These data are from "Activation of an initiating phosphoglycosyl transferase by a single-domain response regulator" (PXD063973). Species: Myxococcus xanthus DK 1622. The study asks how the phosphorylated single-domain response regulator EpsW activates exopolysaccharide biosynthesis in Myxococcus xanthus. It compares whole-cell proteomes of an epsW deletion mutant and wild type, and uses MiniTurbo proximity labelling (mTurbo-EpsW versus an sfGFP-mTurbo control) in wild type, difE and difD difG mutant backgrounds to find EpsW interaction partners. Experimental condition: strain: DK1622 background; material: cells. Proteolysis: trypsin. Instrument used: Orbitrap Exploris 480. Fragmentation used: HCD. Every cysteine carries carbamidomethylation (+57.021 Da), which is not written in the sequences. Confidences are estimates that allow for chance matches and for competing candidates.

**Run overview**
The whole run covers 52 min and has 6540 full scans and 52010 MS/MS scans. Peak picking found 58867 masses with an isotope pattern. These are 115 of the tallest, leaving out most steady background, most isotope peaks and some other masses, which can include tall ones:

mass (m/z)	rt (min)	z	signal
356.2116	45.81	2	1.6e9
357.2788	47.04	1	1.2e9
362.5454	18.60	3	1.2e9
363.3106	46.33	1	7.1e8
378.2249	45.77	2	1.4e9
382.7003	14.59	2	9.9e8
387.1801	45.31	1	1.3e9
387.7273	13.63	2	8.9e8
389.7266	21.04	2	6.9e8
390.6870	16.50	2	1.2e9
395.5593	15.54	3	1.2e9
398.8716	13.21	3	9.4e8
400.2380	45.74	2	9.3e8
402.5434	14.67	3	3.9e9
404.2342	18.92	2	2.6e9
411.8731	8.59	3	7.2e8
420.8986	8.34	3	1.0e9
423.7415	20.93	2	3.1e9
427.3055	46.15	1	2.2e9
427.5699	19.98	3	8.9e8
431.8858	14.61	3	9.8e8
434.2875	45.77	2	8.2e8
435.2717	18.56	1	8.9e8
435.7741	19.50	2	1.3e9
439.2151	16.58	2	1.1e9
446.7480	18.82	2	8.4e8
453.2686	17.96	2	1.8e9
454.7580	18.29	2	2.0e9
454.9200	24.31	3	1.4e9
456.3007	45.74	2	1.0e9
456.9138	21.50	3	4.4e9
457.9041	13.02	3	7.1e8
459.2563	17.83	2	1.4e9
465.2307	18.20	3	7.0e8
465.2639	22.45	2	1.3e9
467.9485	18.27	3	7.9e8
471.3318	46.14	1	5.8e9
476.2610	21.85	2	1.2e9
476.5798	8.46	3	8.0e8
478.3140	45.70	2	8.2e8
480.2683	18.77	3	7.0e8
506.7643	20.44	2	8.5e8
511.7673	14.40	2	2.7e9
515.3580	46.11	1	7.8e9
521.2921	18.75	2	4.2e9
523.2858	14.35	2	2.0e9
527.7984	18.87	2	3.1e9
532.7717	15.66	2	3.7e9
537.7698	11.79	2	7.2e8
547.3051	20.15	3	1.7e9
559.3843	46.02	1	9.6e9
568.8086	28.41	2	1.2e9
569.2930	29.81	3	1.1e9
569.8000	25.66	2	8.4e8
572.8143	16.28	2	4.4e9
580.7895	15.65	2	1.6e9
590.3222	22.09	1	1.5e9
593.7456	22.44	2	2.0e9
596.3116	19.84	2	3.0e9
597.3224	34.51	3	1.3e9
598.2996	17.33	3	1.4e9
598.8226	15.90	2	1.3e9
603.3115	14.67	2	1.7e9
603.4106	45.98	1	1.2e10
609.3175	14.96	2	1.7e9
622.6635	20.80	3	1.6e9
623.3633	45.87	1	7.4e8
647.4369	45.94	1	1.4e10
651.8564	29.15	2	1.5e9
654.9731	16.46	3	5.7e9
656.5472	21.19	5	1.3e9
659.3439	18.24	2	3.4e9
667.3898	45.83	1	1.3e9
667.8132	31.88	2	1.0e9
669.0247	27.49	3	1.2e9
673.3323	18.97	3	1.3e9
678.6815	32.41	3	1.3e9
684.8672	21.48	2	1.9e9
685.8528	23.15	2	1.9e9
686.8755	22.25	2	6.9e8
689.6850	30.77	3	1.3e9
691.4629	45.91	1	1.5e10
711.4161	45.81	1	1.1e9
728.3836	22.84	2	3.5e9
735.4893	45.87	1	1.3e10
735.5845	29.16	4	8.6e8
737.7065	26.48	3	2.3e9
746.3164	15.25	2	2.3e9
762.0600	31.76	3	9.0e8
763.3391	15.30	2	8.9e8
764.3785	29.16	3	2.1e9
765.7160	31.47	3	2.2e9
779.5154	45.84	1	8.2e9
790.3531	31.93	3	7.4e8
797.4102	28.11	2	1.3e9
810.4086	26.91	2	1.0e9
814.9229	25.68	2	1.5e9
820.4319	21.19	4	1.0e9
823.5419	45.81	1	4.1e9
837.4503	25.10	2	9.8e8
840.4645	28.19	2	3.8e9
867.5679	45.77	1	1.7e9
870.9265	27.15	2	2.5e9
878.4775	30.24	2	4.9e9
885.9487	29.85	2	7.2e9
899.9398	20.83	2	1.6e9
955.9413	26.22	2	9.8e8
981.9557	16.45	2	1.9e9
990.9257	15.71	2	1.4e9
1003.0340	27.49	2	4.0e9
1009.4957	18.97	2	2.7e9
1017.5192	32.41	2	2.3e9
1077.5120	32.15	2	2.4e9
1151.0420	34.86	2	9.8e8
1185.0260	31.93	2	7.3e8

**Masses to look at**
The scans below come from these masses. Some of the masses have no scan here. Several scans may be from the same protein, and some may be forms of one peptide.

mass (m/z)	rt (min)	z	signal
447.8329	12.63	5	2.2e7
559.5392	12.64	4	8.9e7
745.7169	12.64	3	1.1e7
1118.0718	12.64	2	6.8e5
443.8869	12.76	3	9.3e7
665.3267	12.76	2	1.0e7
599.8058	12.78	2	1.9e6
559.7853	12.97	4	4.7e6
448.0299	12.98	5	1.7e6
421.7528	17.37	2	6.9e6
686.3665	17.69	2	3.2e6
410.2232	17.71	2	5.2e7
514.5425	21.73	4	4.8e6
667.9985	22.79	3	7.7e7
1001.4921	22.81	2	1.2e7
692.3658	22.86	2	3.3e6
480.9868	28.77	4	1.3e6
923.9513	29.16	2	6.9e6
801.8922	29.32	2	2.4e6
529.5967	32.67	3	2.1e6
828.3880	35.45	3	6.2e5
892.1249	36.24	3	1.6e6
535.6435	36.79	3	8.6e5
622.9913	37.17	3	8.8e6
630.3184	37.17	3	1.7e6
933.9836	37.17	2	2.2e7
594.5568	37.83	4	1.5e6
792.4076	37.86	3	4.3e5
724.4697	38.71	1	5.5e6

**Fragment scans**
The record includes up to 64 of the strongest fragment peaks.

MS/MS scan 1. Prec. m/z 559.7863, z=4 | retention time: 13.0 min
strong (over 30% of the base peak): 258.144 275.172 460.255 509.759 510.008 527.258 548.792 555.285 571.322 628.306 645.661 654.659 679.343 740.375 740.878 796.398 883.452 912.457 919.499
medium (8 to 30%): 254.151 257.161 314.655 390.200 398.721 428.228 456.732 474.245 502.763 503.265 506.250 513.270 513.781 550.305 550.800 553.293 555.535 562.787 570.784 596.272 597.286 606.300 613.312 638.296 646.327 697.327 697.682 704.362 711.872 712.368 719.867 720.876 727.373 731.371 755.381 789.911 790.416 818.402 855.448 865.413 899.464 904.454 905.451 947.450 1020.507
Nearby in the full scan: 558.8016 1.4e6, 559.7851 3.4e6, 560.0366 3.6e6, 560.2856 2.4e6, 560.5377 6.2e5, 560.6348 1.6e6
Interpretation: TVTHEEVSKEALGGAVTHN[Deamidated]QK
ID confidence: 0.98
Source protein: Propionyl-CoA carboxylase beta chain (pccB, Q1DDA0)
Annotation: y(2)-H2O 257.161, y(2)-NH3 258.144, y(2) 275.172, y(5)^2 314.655, y(3) 390.200, y(8)^2 428.228, y(9)^2 456.732, b(9)^2 506.250, y(19)^4 509.759, y(19)^4 isotope 510.008, y(10)^2 513.270, y(4) 527.258, y(11)^2 548.792, prec-H2O^4 555.285, prec-NH3^4 555.535, b(10)^2 570.784, b(11)-H2O^2 597.286, b(11)^2 606.300, y(12)^2 613.312, y(5) 628.306, y(18)^3 645.661, b(19)^3 654.659, y(19)^3 679.343, b(6) 697.327, y(14)-H2O^2 711.872, y(20)^3 712.368, b(14)^2 719.867, y(14)^2 720.876, y(6) 727.373, b(15)^2 755.381, b(7) 796.398, y(8) 855.448, b(8)-H2O 865.413, y(17)^2 899.464, y(9) 912.457

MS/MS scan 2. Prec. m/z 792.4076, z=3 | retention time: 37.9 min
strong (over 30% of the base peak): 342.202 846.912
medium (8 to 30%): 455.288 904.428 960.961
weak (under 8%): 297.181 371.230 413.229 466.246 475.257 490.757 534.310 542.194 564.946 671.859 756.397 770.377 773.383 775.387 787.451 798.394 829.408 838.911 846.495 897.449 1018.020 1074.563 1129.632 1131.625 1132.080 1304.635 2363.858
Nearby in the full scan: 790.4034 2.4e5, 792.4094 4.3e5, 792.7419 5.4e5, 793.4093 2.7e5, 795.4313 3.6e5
Interpretation: IDLLLDPGSFCELDKFVTHR
ID confidence: 0.90
Source protein: Propionyl-CoA carboxylase beta chain (pccB, Q1DDA0)
Annotation: b(3) 342.202, y(3) 413.229, b(4) 455.288, y(6) 787.451, y(13)^2 798.394, y(14)^2 846.912, y(15)^2 904.428, y(16)^2 960.961, y(10) 1304.635

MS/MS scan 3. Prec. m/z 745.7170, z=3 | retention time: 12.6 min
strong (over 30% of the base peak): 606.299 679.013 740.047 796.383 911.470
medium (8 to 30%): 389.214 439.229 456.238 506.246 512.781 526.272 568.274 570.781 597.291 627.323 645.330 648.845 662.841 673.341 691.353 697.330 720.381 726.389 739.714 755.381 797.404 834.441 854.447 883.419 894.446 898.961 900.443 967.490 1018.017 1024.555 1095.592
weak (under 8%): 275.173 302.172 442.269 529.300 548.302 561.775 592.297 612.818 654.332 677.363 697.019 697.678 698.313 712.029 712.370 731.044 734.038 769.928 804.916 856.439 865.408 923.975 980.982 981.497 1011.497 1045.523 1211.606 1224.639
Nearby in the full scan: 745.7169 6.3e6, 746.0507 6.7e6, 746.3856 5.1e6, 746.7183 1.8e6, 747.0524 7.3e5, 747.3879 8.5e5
Relative to scan 1, this peptide measures about 0.99 Da lighter. The peaks in common include that scan's b(7), b(10)^2, b(11)^2, b(15)^2 and y(2). Shifted by that mass: that scan's y(3) to 389.214, y(4) to 526.272, y(5) to 627.323, y(6) to 726.389, y(8) to 854.447.
Interpretation: TVTHEEVSKEALGGAVTHNQK
ID confidence: 0.99
Source protein: Propionyl-CoA carboxylase beta chain (pccB, Q1DDA0)
Annotation: y(2) 275.173, b(3) 302.172, y(3) 389.214, b(4) 439.229, internal KEAL 442.269, y(9)^2 456.238, y(10)^2 512.781, y(4) 526.272, y(11)^2 548.302, b(10)-H2O^2 561.775, b(5) 568.274, b(10)^2 570.781, b(11)-H2O^2 597.291, b(11)^2 606.299, y(12)^2 612.818, y(5) 627.323, y(18)^3 645.330, b(12)-NH3^2 654.332, b(12)^2 662.841, y(19)^3 679.013, b(13)^2 691.353, y(14)^2 720.381, y(6) 726.389, prec-H2O^3 739.714, prec-NH3^3 740.047, b(15)^2 755.381, y(15)^2 769.928, b(7) 796.383, b(16)^2 804.916, y(16)^2 834.441, y(8) 854.447, b(8)-H2O 865.408, b(8) 883.419, y(9)-NH3 894.446, y(17)^2 898.961, y(9) 911.470, b(18)^2 923.975, y(18)^2 967.490, b(19)^2 980.982, y(19)^2 1018.017, y(10) 1024.555, y(11) 1095.592, y(12) 1224.639

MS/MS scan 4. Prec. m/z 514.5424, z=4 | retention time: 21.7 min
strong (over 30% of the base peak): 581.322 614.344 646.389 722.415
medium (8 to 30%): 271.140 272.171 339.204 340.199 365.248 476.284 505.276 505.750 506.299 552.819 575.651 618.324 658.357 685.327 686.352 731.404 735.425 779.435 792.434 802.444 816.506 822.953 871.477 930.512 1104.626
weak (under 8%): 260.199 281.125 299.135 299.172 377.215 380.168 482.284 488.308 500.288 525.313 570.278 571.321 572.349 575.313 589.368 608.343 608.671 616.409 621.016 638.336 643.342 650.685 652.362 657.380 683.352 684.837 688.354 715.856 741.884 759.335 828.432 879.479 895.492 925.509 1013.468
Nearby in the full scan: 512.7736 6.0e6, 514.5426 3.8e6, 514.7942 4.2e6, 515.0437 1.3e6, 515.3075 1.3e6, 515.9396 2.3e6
Interpretation: TIVPSNPNKPYDIKEVIK
ID confidence: 0.99
Source protein: Propionyl-CoA carboxylase beta chain (pccB, Q1DDA0)
Annotation: y(2) 260.199, internal PSN-H2O 281.125, internal PSN 299.135, internal PNK 340.199, y(6)^2 365.248, y(4) 488.308, y(9)^2 552.819, y(15)^3 581.322, y(16)^3 614.344, y(5) 616.409, y(12)^2 722.415, y(13)^2 779.435, y(14)^2 822.953, y(15)^2 871.477, y(9) 1104.626

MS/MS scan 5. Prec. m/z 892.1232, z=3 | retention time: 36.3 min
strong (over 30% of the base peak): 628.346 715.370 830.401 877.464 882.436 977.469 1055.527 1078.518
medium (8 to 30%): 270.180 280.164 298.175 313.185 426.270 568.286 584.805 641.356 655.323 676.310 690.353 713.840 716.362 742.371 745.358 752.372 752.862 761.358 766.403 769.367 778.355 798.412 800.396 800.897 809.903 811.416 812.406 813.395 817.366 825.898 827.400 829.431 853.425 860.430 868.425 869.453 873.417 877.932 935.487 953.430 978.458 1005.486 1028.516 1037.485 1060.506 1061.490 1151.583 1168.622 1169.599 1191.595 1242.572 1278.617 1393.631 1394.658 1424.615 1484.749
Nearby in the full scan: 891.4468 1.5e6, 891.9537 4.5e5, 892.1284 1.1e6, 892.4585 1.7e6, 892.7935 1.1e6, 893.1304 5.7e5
Interpretation: QALLTSQSPELLDSLTFDSPEQVR
ID confidence: 0.99
Source protein: Uncharacterized protein (MXAN_7233, Q1CW77)
Annotation: b(3) 313.185, b(4) 426.270, y(5) 628.346, internal PELLDS 655.323, y(6) 715.370, y(13)-NH3^2 745.358, b(8)-H2O 811.416, b(8)-NH3 812.406, b(8) 829.431, y(7) 830.401, y(8) 977.469, b(10) 1055.527, y(9)-H2O 1060.506, y(9)-NH3 1061.490, y(9) 1078.518, b(11)-NH3 1151.583, b(11) 1168.622, y(10) 1191.595, y(11) 1278.617

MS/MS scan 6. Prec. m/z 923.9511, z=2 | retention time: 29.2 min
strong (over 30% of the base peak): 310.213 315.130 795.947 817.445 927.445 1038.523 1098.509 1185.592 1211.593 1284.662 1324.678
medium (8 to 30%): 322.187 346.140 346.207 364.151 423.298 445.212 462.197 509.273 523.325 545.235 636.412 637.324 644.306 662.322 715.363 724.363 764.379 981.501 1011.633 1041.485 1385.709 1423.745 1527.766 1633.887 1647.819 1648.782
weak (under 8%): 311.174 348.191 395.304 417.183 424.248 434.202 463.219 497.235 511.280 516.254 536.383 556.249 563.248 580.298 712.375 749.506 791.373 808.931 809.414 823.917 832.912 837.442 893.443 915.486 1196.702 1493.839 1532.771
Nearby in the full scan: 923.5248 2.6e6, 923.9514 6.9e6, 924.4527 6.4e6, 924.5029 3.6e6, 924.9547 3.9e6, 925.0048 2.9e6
Interpretation: AQDFTVFGGSLSGAYAQK
ID confidence: 0.99
Source protein: Propionyl-CoA carboxylase beta chain (pccB, Q1DDA0)
Annotation: b(3) 315.130, internal DFT-H2O 346.140, y(3) 346.207, internal FTV 348.191, internal DFT 364.151, a(4) 434.202, b(4) 462.197, internal DFTV 463.219, y(4) 509.273, b(5)-H2O 545.235, b(5) 563.248, y(6) 637.324, b(6)-H2O 644.306, b(6) 662.322, y(7) 724.363, b(7)-H2O 791.373, y(8) 837.442, y(10) 981.501, y(11) 1038.523, y(12) 1185.592, y(13) 1284.662, y(14) 1385.709, y(15) 1532.771, y(16) 1647.819

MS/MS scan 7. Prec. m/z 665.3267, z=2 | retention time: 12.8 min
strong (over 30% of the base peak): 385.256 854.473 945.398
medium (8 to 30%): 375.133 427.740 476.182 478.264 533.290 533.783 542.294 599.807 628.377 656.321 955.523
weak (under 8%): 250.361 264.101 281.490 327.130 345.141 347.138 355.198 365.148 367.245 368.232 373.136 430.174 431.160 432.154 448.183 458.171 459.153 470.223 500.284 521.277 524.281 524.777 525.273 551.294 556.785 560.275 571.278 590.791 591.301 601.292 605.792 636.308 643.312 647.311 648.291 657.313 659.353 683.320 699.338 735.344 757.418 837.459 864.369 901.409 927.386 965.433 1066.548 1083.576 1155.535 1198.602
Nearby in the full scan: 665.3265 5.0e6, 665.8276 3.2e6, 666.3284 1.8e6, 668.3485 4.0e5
Interpretation: MDQTPEKDPLR
ID confidence: 0.99
Source protein: Propionyl-CoA carboxylase beta chain (pccB, Q1DDA0)
Annotation: internal DQT-H2O 327.130, internal DQT 345.141, a(3) 347.138, internal PEK 355.198, y(3)-H2O 367.245, y(3)-NH3 368.232, b(3) 375.133, y(3) 385.256, y(7)^2 427.740, a(4) 448.183, b(4)-H2O 458.171, b(4)-NH3 459.153, internal PEKD 470.223, b(4) 476.182, y(8)^2 478.264, y(4) 500.284, y(9)-H2O^2 533.290, y(9)-NH3^2 533.783, y(9)^2 542.294, y(10)^2 599.807, y(5) 628.377, prec-H2O^2 656.321, y(6) 757.418, y(7) 854.473, b(8)-H2O 927.386, b(8) 945.398, y(8) 955.523, y(9)-NH3 1066.548, y(9) 1083.576, b(10) 1155.535, y(10) 1198.602

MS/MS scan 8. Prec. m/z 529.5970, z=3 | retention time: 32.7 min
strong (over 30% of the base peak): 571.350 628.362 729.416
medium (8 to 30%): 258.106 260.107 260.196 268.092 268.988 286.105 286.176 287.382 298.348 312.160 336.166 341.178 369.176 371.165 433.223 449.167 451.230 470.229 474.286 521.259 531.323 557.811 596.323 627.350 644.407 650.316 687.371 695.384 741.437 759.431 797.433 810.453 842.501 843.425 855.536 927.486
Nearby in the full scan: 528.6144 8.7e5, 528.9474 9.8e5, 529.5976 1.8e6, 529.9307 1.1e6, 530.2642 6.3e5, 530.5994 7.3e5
Interpretation: DTSYMFITGPDVIK
ID confidence: 0.90
Source protein: Propionyl-CoA carboxylase beta chain (pccB, Q1DDA0)
Annotation: y(2) 260.196, b(3)-H2O 286.105, y(5)^2 286.176, internal GPDV 369.176, b(4)-H2O 449.167, y(4) 474.286, y(5) 571.350, y(6) 628.362, y(7) 729.416, y(8) 842.501

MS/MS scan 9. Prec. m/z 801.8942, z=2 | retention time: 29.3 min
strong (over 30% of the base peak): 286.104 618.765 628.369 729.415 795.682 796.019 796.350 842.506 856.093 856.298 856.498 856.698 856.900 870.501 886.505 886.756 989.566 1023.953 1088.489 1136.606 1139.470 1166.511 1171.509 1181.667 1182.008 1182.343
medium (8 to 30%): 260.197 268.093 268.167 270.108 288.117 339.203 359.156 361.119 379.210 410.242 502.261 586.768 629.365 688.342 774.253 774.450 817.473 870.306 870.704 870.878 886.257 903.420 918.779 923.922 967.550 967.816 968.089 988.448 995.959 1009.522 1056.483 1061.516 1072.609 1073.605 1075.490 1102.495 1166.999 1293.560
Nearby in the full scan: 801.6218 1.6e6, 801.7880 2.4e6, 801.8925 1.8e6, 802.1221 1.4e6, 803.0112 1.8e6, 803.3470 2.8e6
Compared with scan 8, this peptide measures about 16.00 Da heavier. Recurring here: that scan's y(2), y(6), y(7) and y(8).
Interpretation: DTSYM[Oxidation]FITGPDVIK
ID confidence: 0.90
Source protein: Propionyl-CoA carboxylase beta chain (pccB, Q1DDA0)
Annotation: y(2) 260.197, b(3)-H2O 286.104, y(6) 628.369, y(7) 729.415, y(8) 842.506, y(9) 989.566, y(10)-CH4SO 1072.609, y(10)-CH4SO isotope 1073.605, y(10) 1136.606

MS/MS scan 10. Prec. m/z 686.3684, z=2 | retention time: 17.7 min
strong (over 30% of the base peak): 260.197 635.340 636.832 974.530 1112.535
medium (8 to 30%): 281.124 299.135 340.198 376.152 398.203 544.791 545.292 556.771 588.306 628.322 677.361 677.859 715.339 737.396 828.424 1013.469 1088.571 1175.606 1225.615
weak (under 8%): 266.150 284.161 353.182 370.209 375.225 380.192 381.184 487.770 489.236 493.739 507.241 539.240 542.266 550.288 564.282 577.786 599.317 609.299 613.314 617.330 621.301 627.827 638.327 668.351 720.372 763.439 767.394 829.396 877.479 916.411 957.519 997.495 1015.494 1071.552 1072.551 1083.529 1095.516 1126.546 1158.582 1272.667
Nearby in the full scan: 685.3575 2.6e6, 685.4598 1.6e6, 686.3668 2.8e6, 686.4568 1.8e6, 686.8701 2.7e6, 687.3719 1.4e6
Interpretation: VPSNPNKPYDIK
ID confidence: 0.99
Source protein: Propionyl-CoA carboxylase beta chain (pccB, Q1DDA0)
Annotation: y(2) 260.197, b(3)-H2O 266.150, internal PSN-H2O 281.124, b(3) 284.161, internal PSN 299.135, internal PNK 340.198, a(4) 370.209, y(3) 375.225, internal PYD 376.152, b(4)-H2O 380.192, b(4) 398.203, y(8)^2 487.770, internal PYDI 489.236, y(9)^2 544.791, y(9)^2 isotope 545.292, b(10)^2 556.771, y(10)^2 588.306, b(6) 609.299, b(11)^2 613.314, y(5)-H2O 617.330, y(11)-H2O^2 627.827, y(11)-NH3^2 628.322, y(5) 635.340, y(11)^2 636.832, internal PSNPNK 638.327, prec-H2O^2 677.361, prec-NH3^2 677.859, internal PNKPYD 715.339, b(7)-NH3 720.372, b(7) 737.396, y(6) 763.439, y(7) 877.479, y(8) 974.530, y(9)-NH3 1071.552, y(9)-NH3 isotope 1072.551, y(9) 1088.571, b(10)-NH3 1095.516, b(10) 1112.535, y(10)-NH3 1158.582, y(10) 1175.606, b(11) 1225.615, y(11) 1272.667

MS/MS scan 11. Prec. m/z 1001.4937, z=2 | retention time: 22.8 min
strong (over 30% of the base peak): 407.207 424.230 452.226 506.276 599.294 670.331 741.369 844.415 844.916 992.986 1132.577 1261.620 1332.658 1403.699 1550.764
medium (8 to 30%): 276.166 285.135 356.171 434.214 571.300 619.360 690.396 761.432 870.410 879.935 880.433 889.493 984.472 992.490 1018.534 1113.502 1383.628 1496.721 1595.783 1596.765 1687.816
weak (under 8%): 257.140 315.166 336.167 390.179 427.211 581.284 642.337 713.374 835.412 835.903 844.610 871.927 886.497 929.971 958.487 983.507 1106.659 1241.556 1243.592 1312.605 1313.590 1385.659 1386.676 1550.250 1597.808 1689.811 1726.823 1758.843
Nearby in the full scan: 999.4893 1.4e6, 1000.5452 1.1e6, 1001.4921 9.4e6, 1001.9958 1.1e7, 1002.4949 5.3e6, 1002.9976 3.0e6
Interpretation: SGVAHFAAENEQAAIVMTR
ID confidence: 0.99
Source protein: Propionyl-CoA carboxylase beta chain (pccB, Q1DDA0)
Annotation: internal HF-CO 257.140, y(2) 276.166, internal HF 285.135, b(4) 315.166, internal AHF 356.171, y(3)-NH3 390.179, y(3) 407.207, a(5) 424.230, internal AHFA 427.211, b(5)-H2O 434.214, b(5) 452.226, y(4) 506.276, a(6) 571.300, b(6)-H2O 581.284, b(6) 599.294, y(5) 619.360, a(7) 642.337, b(7) 670.331, y(6) 690.396, a(8) 713.374, b(8) 741.369, y(7) 761.432, y(15)-H2O^2 835.412, y(15)-NH3^2 835.903, y(15)^2 844.415, y(15)^2 isotope 844.916, b(9) 870.410, y(16)^2 879.935, y(16)^2 isotope 880.433, y(8) 889.493, prec-H2O^2 992.490, prec-NH3^2 992.986, y(9) 1018.534, b(11) 1113.502, y(10) 1132.577, b(12) 1241.556, y(11) 1261.620, y(12) 1332.658, b(14) 1383.628, y(13)-NH3 1386.676, y(13) 1403.699, b(15) 1496.721, y(14) 1550.764, b(16) 1595.783, y(15) 1687.816, b(17) 1726.823

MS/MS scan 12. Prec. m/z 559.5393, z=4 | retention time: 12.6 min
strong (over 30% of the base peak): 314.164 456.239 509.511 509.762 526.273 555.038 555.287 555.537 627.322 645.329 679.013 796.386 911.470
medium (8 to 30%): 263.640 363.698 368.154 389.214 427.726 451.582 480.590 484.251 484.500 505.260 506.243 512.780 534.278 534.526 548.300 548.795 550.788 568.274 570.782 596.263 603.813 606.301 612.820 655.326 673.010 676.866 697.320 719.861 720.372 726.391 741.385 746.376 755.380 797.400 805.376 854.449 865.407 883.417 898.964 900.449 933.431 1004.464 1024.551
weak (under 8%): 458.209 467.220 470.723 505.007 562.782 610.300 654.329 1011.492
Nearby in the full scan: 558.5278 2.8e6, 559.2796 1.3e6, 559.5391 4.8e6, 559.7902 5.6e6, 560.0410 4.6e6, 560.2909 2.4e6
Same neutral mass as scan 3, at another charge and at about the same time. Recurring here: scan 3's y(9)^2, y(10), y(10)^2, y(11)^2, y(12)^2, y(17)^2, y(18)^3 and y(19)^3.
Interpretation: TVTHEEVSKEALGGAVTHNQK
ID confidence: 0.99
Source protein: Propionyl-CoA carboxylase beta chain (pccB, Q1DDA0)
Annotation: y(4)^2 263.640, y(5)^2 314.164, y(6)^2 363.698, internal THE 368.154, y(3) 389.214, y(8)^2 427.726, y(13)^3 451.582, y(9)^2 456.239, y(14)^3 480.590, y(18)^4 484.251, y(18)^4 isotope 484.500, y(19)^4 509.511, y(19)^4 isotope 509.762, y(10)^2 512.780, y(4) 526.273, y(20)^4 534.278, y(20)^4 isotope 534.526, y(11)^2 548.300, prec-H2O^4 555.038, prec-NH3^4 555.287, prec-NH3^4 isotope 555.537, b(5) 568.274, b(10)^2 570.782, y(12)-H2O^2 603.813, b(11)^2 606.301, y(5)-NH3 610.300, y(12)^2 612.820, y(5) 627.322, y(18)^3 645.329, b(19)^3 654.329, y(13)^2 676.866, y(19)^3 679.013, b(6) 697.320, b(14)^2 719.861, y(6) 726.391, b(15)-H2O^2 746.376, b(15)^2 755.380, b(7) 796.386, y(8) 854.449, b(8)-H2O 865.407, b(8) 883.417, y(17)^2 898.964, y(9) 911.470, y(10) 1024.551

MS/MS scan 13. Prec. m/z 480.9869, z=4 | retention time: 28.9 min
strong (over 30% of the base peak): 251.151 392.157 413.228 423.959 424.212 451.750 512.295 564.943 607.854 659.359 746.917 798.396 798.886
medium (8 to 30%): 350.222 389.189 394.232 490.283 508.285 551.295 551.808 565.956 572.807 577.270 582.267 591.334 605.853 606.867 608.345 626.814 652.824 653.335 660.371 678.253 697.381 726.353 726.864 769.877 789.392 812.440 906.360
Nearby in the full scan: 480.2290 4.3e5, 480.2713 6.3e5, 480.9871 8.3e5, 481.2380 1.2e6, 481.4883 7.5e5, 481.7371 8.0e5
Interpretation: LDPGSFCELDKFVTHR
ID confidence: 0.99
Source protein: Propionyl-CoA carboxylase beta chain (pccB, Q1DDA0)
Annotation: y(6)^2 394.232, y(3) 413.228, y(14)^4 423.959, y(14)^4 isotope 424.212, y(7)^2 451.750, y(8)^2 508.285, y(4) 512.295, y(14)^3 564.943, y(9)^2 572.807, y(10)^2 652.824, y(5) 659.359, internal PGSFCE 678.253, y(11)^2 726.353, y(12)^2 769.877, y(13)-H2O^2 789.392, y(13)^2 798.396, b(8) 906.360

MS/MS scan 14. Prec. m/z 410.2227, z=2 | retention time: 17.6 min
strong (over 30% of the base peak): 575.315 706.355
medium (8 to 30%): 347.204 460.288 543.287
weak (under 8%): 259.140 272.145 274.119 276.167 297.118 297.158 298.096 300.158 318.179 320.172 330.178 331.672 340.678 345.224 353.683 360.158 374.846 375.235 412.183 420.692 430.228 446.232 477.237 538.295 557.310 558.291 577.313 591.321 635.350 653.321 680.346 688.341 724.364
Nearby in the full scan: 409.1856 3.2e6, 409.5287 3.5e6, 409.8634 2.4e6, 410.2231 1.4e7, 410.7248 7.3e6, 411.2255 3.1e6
Interpretation: IMDLATR
ID confidence: 0.99
Source protein: Propionyl-CoA carboxylase beta chain (pccB, Q1DDA0)
Annotation: y(2)-NH3 259.140, y(2) 276.167, internal DLA 300.158, y(3)-NH3 330.178, y(3) 347.204, y(6)^2 353.683, b(3) 360.158, y(4) 460.288, y(5)-NH3 558.291, y(5) 575.315, y(6)-H2O 688.341, y(6) 706.355

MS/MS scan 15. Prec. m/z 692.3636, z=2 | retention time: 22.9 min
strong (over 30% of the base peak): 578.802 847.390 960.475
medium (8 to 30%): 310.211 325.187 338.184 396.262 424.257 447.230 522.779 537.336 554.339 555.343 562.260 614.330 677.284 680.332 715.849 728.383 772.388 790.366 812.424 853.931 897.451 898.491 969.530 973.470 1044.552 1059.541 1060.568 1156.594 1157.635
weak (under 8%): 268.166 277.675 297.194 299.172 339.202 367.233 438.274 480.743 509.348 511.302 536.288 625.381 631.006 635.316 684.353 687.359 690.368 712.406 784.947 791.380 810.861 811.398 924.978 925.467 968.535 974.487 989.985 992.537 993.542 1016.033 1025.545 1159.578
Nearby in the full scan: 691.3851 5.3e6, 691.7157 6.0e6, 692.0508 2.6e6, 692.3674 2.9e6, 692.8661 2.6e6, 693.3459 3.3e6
Interpretation: VGAPVIGLN[Deamidated]DSGGAR
ID confidence: 0.99
Source protein: Propionyl-CoA carboxylase beta chain (pccB, Q1DDA0)
Annotation: internal APV 268.166, a(4) 297.194, internal PVI 310.211, b(4) 325.187, internal PVIG 367.233, a(5) 396.262, b(5) 424.257, y(5) 447.230, y(10)^2 480.743, a(6) 509.348, b(6) 537.336, y(6) 562.260, y(12)^2 578.802, y(7) 677.284, y(8) 790.366, y(9) 847.390, y(10) 960.475, y(11) 1059.541, y(12) 1156.594

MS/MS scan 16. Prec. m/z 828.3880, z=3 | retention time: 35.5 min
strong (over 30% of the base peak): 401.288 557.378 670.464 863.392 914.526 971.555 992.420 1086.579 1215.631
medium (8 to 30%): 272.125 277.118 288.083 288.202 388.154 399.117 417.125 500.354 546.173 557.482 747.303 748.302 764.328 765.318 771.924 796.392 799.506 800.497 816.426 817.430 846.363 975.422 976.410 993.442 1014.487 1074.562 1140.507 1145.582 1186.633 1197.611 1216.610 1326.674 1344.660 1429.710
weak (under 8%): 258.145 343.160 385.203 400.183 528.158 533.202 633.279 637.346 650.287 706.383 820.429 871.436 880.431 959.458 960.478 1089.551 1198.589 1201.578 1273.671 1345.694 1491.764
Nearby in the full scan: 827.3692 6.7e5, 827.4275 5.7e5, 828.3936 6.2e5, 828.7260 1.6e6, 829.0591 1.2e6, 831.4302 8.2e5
Interpretation: unassigned

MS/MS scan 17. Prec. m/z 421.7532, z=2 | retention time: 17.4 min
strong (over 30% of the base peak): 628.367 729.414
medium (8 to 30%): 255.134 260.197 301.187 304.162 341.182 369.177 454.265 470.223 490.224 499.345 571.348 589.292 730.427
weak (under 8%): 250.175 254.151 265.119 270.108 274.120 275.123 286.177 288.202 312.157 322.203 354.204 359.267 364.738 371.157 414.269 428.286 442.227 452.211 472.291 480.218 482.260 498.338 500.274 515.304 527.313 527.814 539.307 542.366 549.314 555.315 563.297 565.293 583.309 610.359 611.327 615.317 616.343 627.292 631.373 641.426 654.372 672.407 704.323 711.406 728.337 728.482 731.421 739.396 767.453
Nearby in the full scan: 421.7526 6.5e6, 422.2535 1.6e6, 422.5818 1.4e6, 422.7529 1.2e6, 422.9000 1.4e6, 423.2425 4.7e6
Relative to scan 8, the neutral mass is about 744.28 Da lighter. The peaks in common include scan 8's y(2), y(5), y(5)^2, y(6) and y(7).
Interpretation: ITGPDVIK
ID confidence: 0.98
Source protein: Propionyl-CoA carboxylase beta chain (pccB, Q1DDA0)
Annotation: b(3)-H2O 254.151, y(2) 260.197, internal GPD 270.108, y(5)^2 286.177, internal PDV 312.157, y(3) 359.267, internal GPDV 369.177, internal TGPD 371.157, a(6) 555.315, b(6)-H2O 565.293, y(5) 571.348, b(6) 583.309, y(6)-H2O 610.359, y(6) 628.367, y(7)-H2O 711.406, y(7) 729.414

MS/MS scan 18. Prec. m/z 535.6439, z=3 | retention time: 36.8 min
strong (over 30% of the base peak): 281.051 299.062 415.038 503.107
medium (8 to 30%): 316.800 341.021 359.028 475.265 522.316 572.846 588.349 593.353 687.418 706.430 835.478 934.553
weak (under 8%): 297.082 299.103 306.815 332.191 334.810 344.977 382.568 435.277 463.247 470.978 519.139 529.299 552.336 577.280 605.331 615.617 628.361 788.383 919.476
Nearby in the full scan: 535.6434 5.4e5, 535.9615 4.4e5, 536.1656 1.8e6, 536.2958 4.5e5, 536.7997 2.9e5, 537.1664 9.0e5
Interpretation: FALEPLVELAPHLR
ID confidence: 0.99
Source protein: 2-amino-4-hydroxy-6-hydroxymethyldihydropteridine pyrophosphokinase (folK, Q1CZW1)
Annotation: b(3) 332.191, y(4) 522.316, y(10)^2 572.846, y(5) 593.353, y(11)-H2O^2 628.361, y(6) 706.430, y(7) 835.478, y(8) 934.553

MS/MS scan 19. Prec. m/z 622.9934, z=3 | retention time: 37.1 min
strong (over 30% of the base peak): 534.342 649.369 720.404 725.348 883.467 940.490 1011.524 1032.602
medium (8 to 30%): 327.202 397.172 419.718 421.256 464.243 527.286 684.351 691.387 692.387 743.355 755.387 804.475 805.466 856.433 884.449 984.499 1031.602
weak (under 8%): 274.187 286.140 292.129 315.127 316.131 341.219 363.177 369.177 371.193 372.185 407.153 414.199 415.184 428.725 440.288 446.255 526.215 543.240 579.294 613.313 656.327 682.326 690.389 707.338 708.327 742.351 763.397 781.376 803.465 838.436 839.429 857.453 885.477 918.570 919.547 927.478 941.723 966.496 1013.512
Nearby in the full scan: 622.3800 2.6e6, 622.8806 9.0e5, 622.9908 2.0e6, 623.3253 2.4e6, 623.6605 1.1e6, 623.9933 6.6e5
Interpretation: IQEGVESLAGYADIFVR
ID confidence: 0.99
Source protein: Propionyl-CoA carboxylase beta chain (pccB, Q1DDA0)
Annotation: y(2) 274.187, internal EGV 286.140, internal AGY 292.129, internal QEG 315.127, b(3) 371.193, internal QEGV 414.199, internal EGVE 415.184, y(3) 421.256, b(5) 527.286, y(4) 534.342, y(5) 649.369, b(6) 656.327, y(6) 720.404, b(7)-H2O 725.348, b(7) 743.355, b(8)-H2O 838.436, b(8) 856.433, y(7) 883.467, b(9) 927.478, y(8) 940.490, b(10)-H2O 966.496, b(10) 984.499, y(9) 1011.524
Further peaks fit a co-eluting peptide: LVNLILMDAIK (2+, m/z 621.88): b(3) 327.202, b(4) 440.288, y(6) 690.389, y(7) 803.465

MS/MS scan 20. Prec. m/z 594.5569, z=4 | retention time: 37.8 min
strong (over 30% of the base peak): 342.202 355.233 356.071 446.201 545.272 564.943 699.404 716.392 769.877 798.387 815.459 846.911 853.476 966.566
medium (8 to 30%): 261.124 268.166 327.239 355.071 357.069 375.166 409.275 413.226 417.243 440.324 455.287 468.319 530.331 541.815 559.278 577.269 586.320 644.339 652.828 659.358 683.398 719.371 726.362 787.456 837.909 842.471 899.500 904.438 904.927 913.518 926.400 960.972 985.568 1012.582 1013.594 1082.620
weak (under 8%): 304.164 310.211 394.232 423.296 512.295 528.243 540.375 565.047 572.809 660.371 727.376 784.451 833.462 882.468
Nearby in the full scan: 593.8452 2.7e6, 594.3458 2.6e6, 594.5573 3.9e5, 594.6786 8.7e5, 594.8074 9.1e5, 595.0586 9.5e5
Same neutral mass as scan 2, in a different charge state and at about the same time. The peaks in common include scan 2's b(3), b(4), y(3), y(6), y(13)^2, y(14)^2 and y(16)^2.
Interpretation: IDLLLDPGSFCELDKFVTHR
ID confidence: 0.99
Source protein: Propionyl-CoA carboxylase beta chain (pccB, Q1DDA0)
Annotation: b(3) 342.202, y(6)^2 394.232, y(3) 413.226, b(4) 455.287, y(4) 512.295, y(14)^3 564.943, y(9)^2 572.809, y(10)^2 652.828, y(5) 659.358, b(6) 683.398, y(11)^2 726.362, y(12)^2 769.877, y(6) 787.456, y(13)^2 798.387, y(14)-H2O^2 837.909, y(14)^2 846.911, y(16)^2 960.972
Further peaks fit a co-eluting peptide: KQSELLPGIVGELLER (3+, m/z 594.34): y(2) 304.164, y(3) 417.243, y(4) 530.331, b(5) 586.320, b(6) 699.404, y(6) 716.392, y(7) 815.459, b(8) 853.476, b(9) 966.566, y(9) 985.568, y(10) 1082.620

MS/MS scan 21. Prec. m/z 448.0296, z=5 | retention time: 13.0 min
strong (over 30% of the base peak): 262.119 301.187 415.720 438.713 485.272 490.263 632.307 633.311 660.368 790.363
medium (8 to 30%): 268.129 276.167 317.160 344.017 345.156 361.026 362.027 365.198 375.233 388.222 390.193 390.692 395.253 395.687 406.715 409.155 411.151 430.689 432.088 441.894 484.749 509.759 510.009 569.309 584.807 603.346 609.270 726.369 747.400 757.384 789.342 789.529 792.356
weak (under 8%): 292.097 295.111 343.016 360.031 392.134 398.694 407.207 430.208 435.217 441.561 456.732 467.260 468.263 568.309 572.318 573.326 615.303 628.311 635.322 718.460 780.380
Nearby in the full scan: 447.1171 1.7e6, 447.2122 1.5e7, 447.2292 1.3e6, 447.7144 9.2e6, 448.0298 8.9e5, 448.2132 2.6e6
Same neutral mass and time as scan 1, whose y(3), y(5), y(9)^2 and y(19)^4 are here too. So it is probably the same peptide, although on its own this scan gives no match.
Interpretation: no confident match

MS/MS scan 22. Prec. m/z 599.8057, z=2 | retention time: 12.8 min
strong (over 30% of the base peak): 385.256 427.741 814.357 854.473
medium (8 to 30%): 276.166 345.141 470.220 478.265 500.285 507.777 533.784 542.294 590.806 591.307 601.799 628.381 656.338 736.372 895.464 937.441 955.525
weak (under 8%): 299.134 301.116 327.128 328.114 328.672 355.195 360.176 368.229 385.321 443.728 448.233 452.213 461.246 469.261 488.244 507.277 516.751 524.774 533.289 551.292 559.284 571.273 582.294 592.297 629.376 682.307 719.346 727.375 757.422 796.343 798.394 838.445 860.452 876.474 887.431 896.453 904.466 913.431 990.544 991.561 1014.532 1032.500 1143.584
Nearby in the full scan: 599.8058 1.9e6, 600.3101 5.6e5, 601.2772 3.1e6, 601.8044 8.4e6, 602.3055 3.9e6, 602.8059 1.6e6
Relative to scan 7, this peptide measures about 131.04 Da lighter. The peaks in common include scan 7's y(4), y(5), y(6), y(7), y(7)^2, y(8), y(8)^2 and y(9)^2. Shifted by that mass: that scan's b(4) to 345.141 (b(3) here), b(8) to 814.357 (b(7) here).
Interpretation: DQTPEKDPLR
ID confidence: 0.99
Source protein: Propionyl-CoA carboxylase beta chain (pccB, Q1DDA0)
Annotation: b(3)-H2O 327.128, b(3)-NH3 328.114, b(3) 345.141, internal PEK 355.195, y(3)-NH3 368.229, y(3) 385.256, y(7)^2 427.741, y(8)-H2O^2 469.261, y(8)^2 478.265, y(4) 500.285, y(9)-H2O^2 533.289, y(9)-NH3^2 533.784, y(9)^2 542.294, prec-H2O^2 590.806, prec-H2O^2 isotope 591.307, y(5) 628.381, b(6)-NH3 682.307, y(6) 757.422, b(7)-H2O 796.343, b(7) 814.357, y(7) 854.473, y(8) 955.525

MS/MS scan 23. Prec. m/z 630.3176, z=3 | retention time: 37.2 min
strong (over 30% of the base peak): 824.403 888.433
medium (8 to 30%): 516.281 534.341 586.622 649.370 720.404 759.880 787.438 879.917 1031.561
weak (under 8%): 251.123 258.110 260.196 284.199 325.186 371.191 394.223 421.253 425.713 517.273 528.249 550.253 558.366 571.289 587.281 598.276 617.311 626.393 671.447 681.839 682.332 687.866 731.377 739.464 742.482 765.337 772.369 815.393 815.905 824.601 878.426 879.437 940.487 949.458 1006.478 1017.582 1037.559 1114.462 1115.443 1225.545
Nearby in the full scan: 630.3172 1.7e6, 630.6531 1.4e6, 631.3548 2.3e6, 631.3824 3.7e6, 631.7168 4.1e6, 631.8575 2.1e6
Against scan 19, this peptide measures about 21.97 Da heavier. Shared peaks include that scan's b(3), y(3), y(4), y(5), y(6) and y(8). Moved by the same mass: scan 19's b(7) to 765.337, b(8) to 878.426, b(9) to 949.458, b(10) to 1006.478.
Interpretation: IQEGVESLAGYADIFVR and a sodium ion in place of a proton (+21.982 Da), position not fixed by the fragments
ID confidence: 0.90
Source protein: Propionyl-CoA carboxylase beta chain (pccB, Q1DDA0)
Annotation: internal QE 258.110, y(5)^2 325.186, b(3) 371.191, y(3) 421.253, y(4) 534.341, y(5) 649.370, y(12)^2 681.839, y(6) 720.404, y(13)^2 731.377, y(14)^2 759.880, b(7) 765.337, y(15)-H2O^2 815.393, y(15)^2 824.403, b(8) 878.426, y(16)-NH3^2 879.917, y(16)^2 888.433, y(8) 940.487, b(9) 949.458, b(10) 1006.478

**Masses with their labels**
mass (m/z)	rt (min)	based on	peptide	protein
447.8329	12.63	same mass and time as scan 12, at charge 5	TVTHEEVSKEALGGAVTHNQK	pccB
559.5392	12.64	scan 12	TVTHEEVSKEALGGAVTHNQK	pccB
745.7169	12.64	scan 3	TVTHEEVSKEALGGAVTHNQK	pccB
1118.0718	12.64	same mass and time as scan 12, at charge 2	TVTHEEVSKEALGGAVTHNQK	pccB
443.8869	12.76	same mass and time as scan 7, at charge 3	MDQTPEKDPLR	pccB
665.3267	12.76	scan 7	MDQTPEKDPLR	pccB
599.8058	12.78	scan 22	DQTPEKDPLR	pccB
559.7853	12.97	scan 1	TVTHEEVSKEALGGAVTHN[Deamidated]QK	pccB
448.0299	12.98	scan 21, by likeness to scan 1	TVTHEEVSKEALGGAVTHN[Deamidated]QK	pccB
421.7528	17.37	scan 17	ITGPDVIK	pccB
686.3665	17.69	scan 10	VPSNPNKPYDIK	pccB
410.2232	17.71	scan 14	IMDLATR	pccB
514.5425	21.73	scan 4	TIVPSNPNKPYDIKEVIK	pccB
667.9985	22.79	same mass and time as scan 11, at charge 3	SGVAHFAAENEQAAIVMTR	pccB
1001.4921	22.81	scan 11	SGVAHFAAENEQAAIVMTR	pccB
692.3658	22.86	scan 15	VGAPVIGLN[Deamidated]DSGGAR	pccB
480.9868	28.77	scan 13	LDPGSFCELDKFVTHR	pccB
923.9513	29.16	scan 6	AQDFTVFGGSLSGAYAQK	pccB
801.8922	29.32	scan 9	DTSYM[Oxidation]FITGPDVIK	pccB
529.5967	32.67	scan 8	DTSYMFITGPDVIK	pccB
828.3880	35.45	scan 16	unlabelled	-
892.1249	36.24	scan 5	QALLTSQSPELLDSLTFDSPEQVR	Uncharacterized protein (Q1CW77)
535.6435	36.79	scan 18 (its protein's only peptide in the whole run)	FALEPLVELAPHLR	folK (rests on one peptide)
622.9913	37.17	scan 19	IQEGVESLAGYADIFVR	pccB
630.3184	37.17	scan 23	IQEGVESLAGYADIFVR with a sodium ion in place of a proton (+21.982 Da) (unlocalised)	pccB
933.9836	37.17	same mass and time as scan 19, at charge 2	IQEGVESLAGYADIFVR	pccB
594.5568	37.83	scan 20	IDLLLDPGSFCELDKFVTHR	pccB
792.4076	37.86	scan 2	IDLLLDPGSFCELDKFVTHR	pccB
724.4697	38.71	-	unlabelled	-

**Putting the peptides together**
- Scans 1, 2, 3, 4, 6, 7, 8, 9, 10, 11, 12, 13, 14, 15, 17, 19, 20, 22 and 23: 14 peptides of Propionyl-CoA carboxylase beta chain (pccB, Q1DDA0). These scans cover residues 1-11, 45-64, 96-113, 117-155, 192-245 and 277-294 of its 520 residues.